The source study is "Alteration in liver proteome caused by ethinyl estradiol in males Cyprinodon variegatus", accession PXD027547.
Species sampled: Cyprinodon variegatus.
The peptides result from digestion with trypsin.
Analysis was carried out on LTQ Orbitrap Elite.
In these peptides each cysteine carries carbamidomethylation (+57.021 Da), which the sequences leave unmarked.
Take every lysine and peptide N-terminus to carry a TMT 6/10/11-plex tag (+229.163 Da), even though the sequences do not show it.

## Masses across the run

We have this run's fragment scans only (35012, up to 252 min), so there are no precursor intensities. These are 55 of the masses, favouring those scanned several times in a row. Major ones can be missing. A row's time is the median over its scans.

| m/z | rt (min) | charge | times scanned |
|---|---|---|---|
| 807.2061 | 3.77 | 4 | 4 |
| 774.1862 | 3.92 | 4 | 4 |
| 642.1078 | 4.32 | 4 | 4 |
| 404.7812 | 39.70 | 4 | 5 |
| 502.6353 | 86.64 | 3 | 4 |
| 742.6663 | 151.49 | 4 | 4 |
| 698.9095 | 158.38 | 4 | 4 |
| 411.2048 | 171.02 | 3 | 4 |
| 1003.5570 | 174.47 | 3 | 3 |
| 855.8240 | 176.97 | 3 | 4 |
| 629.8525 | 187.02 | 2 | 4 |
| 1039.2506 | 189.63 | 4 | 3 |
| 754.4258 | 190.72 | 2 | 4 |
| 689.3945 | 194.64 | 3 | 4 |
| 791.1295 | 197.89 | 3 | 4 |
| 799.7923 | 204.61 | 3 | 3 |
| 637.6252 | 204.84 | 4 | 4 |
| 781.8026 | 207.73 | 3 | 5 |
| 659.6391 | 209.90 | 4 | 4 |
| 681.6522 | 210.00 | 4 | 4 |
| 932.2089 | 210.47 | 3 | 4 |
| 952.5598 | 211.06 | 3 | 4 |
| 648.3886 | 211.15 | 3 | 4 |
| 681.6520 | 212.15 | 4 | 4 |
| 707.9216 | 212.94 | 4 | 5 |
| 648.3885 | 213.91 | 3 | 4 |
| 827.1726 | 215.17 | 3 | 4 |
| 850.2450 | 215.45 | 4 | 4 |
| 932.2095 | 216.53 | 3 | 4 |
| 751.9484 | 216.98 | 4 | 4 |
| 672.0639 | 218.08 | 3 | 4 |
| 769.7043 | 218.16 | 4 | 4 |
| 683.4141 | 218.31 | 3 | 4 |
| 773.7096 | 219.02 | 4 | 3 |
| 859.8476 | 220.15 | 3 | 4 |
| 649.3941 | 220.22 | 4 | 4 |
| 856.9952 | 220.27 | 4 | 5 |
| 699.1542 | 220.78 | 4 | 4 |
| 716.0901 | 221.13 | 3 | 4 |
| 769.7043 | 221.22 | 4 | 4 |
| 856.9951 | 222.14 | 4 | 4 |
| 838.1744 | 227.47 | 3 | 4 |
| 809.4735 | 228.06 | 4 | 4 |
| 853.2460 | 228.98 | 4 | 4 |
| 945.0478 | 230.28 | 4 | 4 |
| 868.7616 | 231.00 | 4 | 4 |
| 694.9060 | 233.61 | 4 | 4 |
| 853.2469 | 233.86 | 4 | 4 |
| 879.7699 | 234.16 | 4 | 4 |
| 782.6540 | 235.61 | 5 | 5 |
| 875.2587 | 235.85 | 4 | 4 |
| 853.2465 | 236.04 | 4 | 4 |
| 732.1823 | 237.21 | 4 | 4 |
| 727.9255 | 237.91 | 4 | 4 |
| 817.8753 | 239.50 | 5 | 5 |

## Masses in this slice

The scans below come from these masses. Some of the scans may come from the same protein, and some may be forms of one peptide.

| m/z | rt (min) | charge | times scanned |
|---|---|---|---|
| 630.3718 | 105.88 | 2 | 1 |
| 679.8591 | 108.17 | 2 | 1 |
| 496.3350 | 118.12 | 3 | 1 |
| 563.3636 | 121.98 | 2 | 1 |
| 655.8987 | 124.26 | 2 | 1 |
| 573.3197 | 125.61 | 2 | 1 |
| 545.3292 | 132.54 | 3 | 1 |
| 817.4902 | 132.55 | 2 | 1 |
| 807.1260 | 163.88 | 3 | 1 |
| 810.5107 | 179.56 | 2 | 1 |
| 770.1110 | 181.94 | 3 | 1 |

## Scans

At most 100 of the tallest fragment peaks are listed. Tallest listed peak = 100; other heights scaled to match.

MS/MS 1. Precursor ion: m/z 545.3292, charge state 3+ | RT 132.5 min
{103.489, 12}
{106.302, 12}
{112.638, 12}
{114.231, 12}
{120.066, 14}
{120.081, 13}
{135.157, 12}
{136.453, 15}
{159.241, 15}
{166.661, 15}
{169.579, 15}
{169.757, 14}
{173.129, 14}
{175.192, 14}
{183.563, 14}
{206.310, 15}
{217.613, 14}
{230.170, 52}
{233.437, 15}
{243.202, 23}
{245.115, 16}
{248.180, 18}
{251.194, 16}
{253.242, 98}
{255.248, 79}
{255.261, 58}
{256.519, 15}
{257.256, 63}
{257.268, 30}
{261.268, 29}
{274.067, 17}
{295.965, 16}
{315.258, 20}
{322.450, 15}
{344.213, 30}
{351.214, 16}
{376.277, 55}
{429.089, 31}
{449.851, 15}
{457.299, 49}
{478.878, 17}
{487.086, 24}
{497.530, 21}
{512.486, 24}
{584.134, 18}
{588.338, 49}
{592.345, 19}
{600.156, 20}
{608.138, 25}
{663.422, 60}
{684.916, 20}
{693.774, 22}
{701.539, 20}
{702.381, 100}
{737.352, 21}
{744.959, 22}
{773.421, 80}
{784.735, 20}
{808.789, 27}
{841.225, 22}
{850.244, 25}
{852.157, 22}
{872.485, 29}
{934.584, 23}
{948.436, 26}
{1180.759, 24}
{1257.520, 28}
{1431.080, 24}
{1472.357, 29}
Peptide call: NLMNAVVSTVK
Chance of being right: 0.99
From: Catenin alpha-1 (A0A3Q2E4V1)
Identified fragments:
b(4)	702.381
b(5)	773.421
y(4)	663.422
y(1)	376.277
intact tag	230.170
b(2)	457.299
b(3)	588.338
b(1)	344.213
b(6)	872.485

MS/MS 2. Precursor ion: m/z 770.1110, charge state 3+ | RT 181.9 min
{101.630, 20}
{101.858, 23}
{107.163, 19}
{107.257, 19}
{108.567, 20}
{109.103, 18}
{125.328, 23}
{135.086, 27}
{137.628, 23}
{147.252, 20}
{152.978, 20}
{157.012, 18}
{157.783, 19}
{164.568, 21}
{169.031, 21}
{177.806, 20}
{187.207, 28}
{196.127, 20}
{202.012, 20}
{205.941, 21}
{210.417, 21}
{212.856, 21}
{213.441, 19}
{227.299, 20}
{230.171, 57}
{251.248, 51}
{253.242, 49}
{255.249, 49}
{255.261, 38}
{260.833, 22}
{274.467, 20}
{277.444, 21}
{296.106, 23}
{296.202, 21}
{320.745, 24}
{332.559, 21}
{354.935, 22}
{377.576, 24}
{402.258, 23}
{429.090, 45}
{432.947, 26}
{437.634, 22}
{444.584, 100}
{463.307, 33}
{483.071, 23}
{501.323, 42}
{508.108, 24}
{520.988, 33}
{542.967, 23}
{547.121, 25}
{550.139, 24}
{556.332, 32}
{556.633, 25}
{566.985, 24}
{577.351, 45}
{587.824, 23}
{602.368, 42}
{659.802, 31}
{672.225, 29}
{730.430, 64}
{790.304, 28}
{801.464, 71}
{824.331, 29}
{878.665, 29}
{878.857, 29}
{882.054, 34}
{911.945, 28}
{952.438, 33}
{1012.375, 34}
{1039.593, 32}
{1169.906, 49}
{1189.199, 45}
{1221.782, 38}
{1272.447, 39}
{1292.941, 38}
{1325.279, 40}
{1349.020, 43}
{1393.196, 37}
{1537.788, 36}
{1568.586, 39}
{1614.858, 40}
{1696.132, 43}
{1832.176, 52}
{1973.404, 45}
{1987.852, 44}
Peptide call: ATVTQALNQFSNLLNSK isolated at M+1
Chance of being right: 0.70
From: Plexin b2a, tandem duplicate 1 (A0A3Q2FL82), if the peptide is right
Identified fragments:
b(6)	801.464
b(5)	730.430
intact tag	230.171
y(3)	577.351
b(4)	602.368
b(3)	501.323
y(2)	463.307
b(2)	402.258

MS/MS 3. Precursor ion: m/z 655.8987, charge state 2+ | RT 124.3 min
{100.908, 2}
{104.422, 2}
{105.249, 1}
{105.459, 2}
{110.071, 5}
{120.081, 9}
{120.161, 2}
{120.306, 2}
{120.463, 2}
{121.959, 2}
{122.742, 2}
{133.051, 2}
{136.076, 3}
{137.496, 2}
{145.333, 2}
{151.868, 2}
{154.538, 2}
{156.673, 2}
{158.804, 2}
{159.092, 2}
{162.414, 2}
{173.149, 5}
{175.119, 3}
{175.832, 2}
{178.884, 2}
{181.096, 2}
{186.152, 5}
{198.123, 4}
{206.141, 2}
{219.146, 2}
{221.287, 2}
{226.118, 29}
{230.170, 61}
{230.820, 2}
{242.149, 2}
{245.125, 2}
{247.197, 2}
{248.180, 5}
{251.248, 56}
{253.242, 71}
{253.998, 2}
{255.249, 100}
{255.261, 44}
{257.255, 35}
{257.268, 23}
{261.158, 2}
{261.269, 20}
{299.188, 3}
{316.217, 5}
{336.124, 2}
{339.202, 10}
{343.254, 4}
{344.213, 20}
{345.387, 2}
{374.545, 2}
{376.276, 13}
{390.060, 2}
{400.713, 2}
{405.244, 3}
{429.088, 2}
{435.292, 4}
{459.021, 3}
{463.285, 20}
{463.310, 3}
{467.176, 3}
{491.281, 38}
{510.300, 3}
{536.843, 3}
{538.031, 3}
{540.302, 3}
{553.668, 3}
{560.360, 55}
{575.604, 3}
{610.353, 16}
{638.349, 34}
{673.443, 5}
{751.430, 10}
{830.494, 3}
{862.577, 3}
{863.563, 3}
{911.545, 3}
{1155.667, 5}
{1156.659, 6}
Peptide call: NFFLPSK
Chance of being right: 0.98
From: Plexin b2a, tandem duplicate 1 (A0A3Q2FL82)
Identified fragments:
intact tag	230.170
y(3)	560.360
b(2)	491.281
b(3)	638.349
b(1)	344.213
a(2)	463.285
a(3)	610.353
y(1)	376.276
b(4)	751.430
immonium F	120.081
a(1)	316.217
y(4)	673.443
y(2)	463.310

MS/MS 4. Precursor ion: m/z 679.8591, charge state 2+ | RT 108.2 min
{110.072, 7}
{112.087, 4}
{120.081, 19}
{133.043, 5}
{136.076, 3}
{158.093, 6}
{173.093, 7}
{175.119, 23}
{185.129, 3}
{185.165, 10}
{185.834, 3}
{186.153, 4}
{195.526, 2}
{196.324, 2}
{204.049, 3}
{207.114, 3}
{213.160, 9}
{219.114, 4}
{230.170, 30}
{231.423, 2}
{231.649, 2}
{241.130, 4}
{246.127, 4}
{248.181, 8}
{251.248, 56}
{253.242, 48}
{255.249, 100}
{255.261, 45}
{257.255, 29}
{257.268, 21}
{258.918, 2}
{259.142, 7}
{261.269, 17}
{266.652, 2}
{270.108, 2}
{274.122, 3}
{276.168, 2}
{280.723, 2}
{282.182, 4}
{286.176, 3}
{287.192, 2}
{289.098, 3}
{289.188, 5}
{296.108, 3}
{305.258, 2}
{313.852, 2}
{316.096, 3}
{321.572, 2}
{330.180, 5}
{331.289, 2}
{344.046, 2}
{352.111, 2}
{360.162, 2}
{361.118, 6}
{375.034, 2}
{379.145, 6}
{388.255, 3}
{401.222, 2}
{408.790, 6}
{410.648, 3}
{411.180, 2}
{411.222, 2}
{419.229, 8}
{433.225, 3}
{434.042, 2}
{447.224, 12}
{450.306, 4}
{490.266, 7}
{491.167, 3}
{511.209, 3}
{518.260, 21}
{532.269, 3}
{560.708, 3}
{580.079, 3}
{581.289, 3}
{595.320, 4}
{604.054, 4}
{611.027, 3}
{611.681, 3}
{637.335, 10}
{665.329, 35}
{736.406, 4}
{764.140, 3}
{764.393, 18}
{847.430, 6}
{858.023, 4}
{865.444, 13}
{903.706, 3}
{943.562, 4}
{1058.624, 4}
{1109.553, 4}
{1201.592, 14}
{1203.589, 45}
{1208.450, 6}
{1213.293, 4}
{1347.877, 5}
Peptide call: GCAFVTFATR
Chance of being right: 0.99
From: CUGBP Elav-like family member 2 (A0A3Q2CPQ9)
Identified fragments:
b(4)	665.329
intact tag	230.170
y(1)	175.119
b(3)	518.260
immonium F	120.081
b(5)	764.393
b(6)	865.444
b(2)	447.224
a(4)	637.335
a(2)	419.229
a(3)	490.266
y(2)-NH3	259.142
internal CAF	379.145
b(6)-H2O	847.430
y(1)-NH3	158.093
y(3)-NH3	330.180
immonium C(cam)	133.043
a(5)	736.406
y(5)	595.320
immonium R-NH3	112.087
b(1)	287.192
y(2)	276.168

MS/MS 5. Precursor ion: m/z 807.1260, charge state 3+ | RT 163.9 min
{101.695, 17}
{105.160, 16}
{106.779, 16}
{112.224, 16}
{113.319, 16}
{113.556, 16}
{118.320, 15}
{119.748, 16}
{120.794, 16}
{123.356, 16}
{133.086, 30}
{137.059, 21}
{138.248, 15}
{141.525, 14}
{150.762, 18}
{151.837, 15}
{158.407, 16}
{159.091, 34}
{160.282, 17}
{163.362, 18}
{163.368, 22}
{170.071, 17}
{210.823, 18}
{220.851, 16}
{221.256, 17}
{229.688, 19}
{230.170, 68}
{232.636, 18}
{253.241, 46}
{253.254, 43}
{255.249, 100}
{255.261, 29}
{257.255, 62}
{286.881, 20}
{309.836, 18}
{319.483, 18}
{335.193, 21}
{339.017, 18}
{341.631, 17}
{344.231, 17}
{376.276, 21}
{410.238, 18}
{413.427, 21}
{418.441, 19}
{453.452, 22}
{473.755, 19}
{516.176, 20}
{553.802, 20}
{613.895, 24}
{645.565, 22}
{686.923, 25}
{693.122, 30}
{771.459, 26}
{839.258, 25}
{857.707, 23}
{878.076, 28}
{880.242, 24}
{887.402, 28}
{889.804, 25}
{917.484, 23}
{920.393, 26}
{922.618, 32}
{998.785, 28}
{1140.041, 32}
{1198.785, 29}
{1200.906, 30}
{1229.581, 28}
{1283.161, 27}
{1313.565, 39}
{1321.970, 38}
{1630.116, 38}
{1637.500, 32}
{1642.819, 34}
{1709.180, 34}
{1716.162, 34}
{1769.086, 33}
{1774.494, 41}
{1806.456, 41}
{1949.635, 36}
Peptide call: unknown

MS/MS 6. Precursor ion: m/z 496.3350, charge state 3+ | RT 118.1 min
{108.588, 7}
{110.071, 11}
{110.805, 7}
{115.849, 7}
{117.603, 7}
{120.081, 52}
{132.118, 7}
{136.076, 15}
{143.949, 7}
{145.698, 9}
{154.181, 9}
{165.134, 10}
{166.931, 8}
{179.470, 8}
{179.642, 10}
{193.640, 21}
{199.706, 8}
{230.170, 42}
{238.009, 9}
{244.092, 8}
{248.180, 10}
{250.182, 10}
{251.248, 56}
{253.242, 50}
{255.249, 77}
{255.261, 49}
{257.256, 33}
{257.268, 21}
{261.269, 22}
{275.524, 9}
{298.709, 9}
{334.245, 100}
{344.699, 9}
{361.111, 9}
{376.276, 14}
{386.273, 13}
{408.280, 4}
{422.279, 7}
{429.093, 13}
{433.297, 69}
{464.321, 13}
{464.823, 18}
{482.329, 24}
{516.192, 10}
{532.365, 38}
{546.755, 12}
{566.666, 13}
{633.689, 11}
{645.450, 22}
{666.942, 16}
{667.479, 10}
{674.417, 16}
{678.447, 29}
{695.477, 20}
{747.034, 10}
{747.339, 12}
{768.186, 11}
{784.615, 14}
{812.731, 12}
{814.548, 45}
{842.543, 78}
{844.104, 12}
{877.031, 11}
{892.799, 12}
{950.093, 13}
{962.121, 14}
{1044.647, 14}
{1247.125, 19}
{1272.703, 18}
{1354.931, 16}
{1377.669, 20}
Peptide call: RLPVFLVGK
Chance of being right: 0.99
From: Plexin b2a, tandem duplicate 1 (A0A3Q2FL82)
Identified fragments:
b(5)	842.543
y(2)	433.297
immonium F	120.081
a(5)	814.548
intact tag	230.170
y(3)	532.365
b(4)-NH3	678.447
b(2)-NH3	482.329
y(4)	645.450
b(1)(2+)	193.640
b(4)	695.477
y(1)	376.276
b(1)	386.273
a(4)	667.479
b(2)(2+)	250.182
b(3)(2+)	298.709

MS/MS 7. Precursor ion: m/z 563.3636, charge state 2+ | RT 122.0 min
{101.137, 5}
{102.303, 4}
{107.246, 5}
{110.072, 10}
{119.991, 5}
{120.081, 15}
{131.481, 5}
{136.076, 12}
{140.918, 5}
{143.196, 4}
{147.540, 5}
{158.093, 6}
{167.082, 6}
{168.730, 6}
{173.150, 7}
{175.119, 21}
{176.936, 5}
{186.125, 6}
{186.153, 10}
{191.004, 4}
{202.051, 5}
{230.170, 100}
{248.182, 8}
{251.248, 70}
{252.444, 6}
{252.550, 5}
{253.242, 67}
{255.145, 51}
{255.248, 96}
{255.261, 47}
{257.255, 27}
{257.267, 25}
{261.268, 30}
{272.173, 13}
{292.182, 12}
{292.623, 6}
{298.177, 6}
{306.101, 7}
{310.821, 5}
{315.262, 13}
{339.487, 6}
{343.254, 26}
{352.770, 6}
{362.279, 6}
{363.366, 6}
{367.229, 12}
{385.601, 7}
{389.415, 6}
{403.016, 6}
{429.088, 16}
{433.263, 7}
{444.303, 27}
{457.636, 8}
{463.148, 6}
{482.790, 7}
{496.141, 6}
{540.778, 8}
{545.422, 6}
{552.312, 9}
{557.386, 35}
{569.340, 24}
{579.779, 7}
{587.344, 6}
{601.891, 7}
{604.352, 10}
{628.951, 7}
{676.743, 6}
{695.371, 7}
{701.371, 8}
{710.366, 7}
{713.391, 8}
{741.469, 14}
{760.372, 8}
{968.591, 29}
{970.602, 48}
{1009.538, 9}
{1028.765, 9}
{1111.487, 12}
Peptide call: ITIPSLPR
Chance of being right: 0.80
From: Plexin b2a, tandem duplicate 1 (A0A3Q2FL82), if the peptide is right
Identified fragments:
intact tag	230.170
y(2)-NH3	255.145
b(3)	557.386
b(2)	444.303
b(1)	343.254
y(5)	569.340
y(1)	175.119
b(5)	741.469
y(2)	272.173
a(1)	315.262
y(5)-NH3	552.312
internal IPS	298.177
y(1)-NH3	158.093

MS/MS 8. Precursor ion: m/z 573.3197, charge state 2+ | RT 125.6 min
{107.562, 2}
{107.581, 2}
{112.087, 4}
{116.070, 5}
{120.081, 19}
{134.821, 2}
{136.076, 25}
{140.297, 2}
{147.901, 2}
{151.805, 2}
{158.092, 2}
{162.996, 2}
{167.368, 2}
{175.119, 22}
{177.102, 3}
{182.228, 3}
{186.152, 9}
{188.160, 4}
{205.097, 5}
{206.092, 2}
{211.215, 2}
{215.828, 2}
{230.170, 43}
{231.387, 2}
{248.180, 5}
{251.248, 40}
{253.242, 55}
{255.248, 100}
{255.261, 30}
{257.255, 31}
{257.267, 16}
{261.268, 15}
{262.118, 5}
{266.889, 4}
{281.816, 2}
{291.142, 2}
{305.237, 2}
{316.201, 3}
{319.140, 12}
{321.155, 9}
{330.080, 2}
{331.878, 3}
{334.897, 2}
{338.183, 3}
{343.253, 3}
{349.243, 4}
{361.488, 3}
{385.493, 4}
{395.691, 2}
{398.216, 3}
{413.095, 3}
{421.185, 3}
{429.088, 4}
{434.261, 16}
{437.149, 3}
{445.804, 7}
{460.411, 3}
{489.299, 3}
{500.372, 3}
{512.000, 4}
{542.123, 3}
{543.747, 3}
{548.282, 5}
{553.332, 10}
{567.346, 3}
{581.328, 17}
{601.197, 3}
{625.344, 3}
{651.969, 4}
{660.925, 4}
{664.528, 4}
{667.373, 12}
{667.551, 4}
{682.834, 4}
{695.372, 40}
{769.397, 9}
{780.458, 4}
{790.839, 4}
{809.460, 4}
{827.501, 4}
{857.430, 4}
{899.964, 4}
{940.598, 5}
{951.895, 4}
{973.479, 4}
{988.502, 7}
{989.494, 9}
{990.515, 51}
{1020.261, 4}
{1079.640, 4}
Peptide call: FGFNLYR
Chance of being right: 0.80
From: Serpin peptidase inhibitor, clade D (heparin cofactor), member 1 (A0A3Q2EFC6), if the peptide is right
Identified fragments:
intact tag	230.170
b(4)	695.372
immonium Y	136.076
y(1)	175.119
immonium F	120.081
b(3)	581.328
b(2)	434.261
a(4)	667.373
internal GFN	319.140
a(3)	553.332
y(2)-NH3	321.155
y(6)	769.397
y(4)-NH3	548.282
a(1)	349.243
immonium R-NH3	112.087
y(2)	338.183
y(1)-NH3	158.092

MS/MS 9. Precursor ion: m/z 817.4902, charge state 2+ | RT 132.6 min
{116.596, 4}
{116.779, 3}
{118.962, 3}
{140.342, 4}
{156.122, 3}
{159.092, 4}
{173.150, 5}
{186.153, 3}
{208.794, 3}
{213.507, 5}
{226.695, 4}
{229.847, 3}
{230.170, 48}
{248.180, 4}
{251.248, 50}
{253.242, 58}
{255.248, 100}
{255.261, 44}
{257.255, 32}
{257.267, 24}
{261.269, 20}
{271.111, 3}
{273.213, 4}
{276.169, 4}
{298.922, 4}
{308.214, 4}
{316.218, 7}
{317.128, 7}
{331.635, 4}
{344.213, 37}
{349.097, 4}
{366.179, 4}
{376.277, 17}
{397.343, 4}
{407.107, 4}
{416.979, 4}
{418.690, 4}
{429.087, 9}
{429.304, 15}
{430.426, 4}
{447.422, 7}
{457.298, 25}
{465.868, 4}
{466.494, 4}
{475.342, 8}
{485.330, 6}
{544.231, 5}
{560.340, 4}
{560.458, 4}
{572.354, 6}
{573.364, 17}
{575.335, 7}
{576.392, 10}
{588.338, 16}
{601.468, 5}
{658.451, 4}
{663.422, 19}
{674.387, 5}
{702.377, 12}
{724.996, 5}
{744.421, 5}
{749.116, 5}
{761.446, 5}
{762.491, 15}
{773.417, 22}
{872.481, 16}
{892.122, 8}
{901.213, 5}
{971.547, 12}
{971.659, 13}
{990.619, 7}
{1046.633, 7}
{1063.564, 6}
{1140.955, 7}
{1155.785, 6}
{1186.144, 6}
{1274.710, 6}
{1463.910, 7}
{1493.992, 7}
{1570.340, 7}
Same neutral mass as scan 1, at another charge and at about the same time. Recurring here: that scan's b(1), b(2), b(3), b(4), b(5), b(6), y(1) and y(4).
Peptide call: NLMNAVVSTVK
Chance of being right: 0.99
From: Catenin alpha-1 (A0A3Q2E4V1)
Identified fragments:
intact tag	230.170
b(1)	344.213
b(2)	457.298
b(5)	773.417
y(4)	663.422
y(1)	376.277
b(3)	588.338
b(6)	872.481
y(5)	762.491
a(2)	429.304
b(7)	971.547
b(4)	702.377
y(3)	576.392
y(2)	475.342
a(1)	316.218
internal MNA	317.128
y(8)	1046.633
a(4)	674.387
a(3)	560.340

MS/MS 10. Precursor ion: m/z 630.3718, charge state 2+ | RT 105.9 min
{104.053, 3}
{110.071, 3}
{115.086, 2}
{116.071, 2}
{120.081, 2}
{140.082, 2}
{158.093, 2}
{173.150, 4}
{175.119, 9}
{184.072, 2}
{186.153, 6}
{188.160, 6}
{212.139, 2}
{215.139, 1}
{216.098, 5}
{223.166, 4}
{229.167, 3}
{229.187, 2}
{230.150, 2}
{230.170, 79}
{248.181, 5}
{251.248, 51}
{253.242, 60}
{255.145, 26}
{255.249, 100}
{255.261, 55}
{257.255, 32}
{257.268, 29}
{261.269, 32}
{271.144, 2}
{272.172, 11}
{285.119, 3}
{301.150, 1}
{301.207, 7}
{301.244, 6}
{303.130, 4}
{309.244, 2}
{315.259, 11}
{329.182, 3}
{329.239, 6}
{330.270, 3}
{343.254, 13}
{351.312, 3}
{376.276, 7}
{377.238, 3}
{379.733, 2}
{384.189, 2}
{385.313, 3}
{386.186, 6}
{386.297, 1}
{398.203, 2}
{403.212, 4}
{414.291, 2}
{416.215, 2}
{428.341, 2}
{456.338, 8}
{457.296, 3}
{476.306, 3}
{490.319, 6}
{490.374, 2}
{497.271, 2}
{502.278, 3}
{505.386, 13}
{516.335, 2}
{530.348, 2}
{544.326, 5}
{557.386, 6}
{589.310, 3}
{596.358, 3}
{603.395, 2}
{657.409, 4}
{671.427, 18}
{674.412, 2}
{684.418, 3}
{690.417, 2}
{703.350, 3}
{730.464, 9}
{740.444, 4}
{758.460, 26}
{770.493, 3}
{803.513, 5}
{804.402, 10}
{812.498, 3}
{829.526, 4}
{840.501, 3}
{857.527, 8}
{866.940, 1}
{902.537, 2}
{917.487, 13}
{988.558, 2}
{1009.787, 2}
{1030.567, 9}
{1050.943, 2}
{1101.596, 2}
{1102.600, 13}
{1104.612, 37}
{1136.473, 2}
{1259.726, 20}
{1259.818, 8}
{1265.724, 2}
Peptide call: LLTNSVMPR
Chance of being right: 0.99
From: Catenin alpha-1 (A0A3Q2E4V1)
Identified fragments:
intact tag	230.170
y(2)-NH3	255.145
b(5)	758.460
parent	1259.726
b(4)	671.427
b(1)	343.254
y(8)	917.487
a(1)	315.259
y(2)	272.172
y(7)	804.402
a(5)	730.464
y(1)	175.119
b(2)	456.338
b(6)	857.527
y(3)-NH3	386.186
b(3)	557.386
y(3)	403.212
b(5)-H2O	740.444
internal TNS	303.130
y(5)	589.310
immonium M	104.053
y(6)	703.350
internal TNS-H2O	285.119
internal LTN	329.182
b(6)-NH3	840.501
y(4)	502.278
y(1)-NH3	158.093
internal LTNS	416.215
a(2)	428.341
internal NSV	301.150

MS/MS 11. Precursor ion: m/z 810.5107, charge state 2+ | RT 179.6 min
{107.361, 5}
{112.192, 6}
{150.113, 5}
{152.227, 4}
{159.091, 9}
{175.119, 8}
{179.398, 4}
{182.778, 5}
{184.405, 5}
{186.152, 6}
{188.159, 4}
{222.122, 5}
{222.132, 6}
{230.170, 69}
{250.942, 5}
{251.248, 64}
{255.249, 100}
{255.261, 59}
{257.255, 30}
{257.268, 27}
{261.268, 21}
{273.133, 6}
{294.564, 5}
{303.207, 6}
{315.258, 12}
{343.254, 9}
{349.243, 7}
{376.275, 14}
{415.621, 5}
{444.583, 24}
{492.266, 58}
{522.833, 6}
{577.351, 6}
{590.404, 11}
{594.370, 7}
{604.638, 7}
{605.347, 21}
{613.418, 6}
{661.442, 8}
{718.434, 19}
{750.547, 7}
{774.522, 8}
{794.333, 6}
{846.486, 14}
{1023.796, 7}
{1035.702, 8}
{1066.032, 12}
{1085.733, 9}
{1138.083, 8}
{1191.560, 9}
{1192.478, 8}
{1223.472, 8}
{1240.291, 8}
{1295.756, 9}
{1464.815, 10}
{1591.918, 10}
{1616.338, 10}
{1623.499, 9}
Peptide call: FDLIQLATLK
Chance of being right: 0.95
From: Plexin b2a, tandem duplicate 1 (A0A3Q2FL82)
Identified fragments:
intact tag	230.170
b(2)	492.266
b(3)	605.347
b(4)	718.434
b(5)	846.486
y(1)	376.275
y(3)	590.404
y(4)	661.442
y(5)	774.522
a(1)	349.243
a(3)	577.351

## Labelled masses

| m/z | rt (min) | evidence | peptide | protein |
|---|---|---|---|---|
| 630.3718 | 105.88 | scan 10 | LLTNSVMPR | Catenin alpha-1 (A0A3Q2E4V1) |
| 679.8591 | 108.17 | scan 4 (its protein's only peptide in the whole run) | GCAFVTFATR | CUGBP Elav-like family member 2 (A0A3Q2CPQ9) (rests on one peptide) |
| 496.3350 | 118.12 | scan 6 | RLPVFLVGK | Plexin b2a, tandem duplicate 1 (A0A3Q2FL82) |
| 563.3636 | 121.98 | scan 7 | ITIPSLPR (uncertain) | Plexin b2a, tandem duplicate 1 (A0A3Q2FL82), if the peptide is right |
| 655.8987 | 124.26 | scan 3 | NFFLPSK | Plexin b2a, tandem duplicate 1 (A0A3Q2FL82) |
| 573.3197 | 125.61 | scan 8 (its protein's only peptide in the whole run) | FGFNLYR (uncertain) | Serpin peptidase inhibitor, clade D (heparin cofactor), member 1 (A0A3Q2EFC6), if the peptide is right (rests on one peptide) |
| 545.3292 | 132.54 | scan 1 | NLMNAVVSTVK | Catenin alpha-1 (A0A3Q2E4V1) |
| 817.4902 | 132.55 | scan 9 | NLMNAVVSTVK | Catenin alpha-1 (A0A3Q2E4V1) |
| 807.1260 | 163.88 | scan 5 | no label | - |
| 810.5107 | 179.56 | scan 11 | FDLIQLATLK | Plexin b2a, tandem duplicate 1 (A0A3Q2FL82) |
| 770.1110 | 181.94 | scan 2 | ATVTQALNQFSNLLNSK isolated at M+1 (uncertain) | Plexin b2a, tandem duplicate 1 (A0A3Q2FL82), if the peptide is right |

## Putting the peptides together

- Scans 1, 9 and 10: 2 peptides of Catenin alpha-1 (A0A3Q2E4V1). These scans cover residues 578-586 and 824-834 of its 907 residues.
- Scans 3, 6 and 11: 3 peptides of Plexin b2a, tandem duplicate 1 (A0A3Q2FL82). These scans cover residues 164-172, 961-970 and 1221-1227 of its 1750 residues. Scans 2 and 7 may belong here too.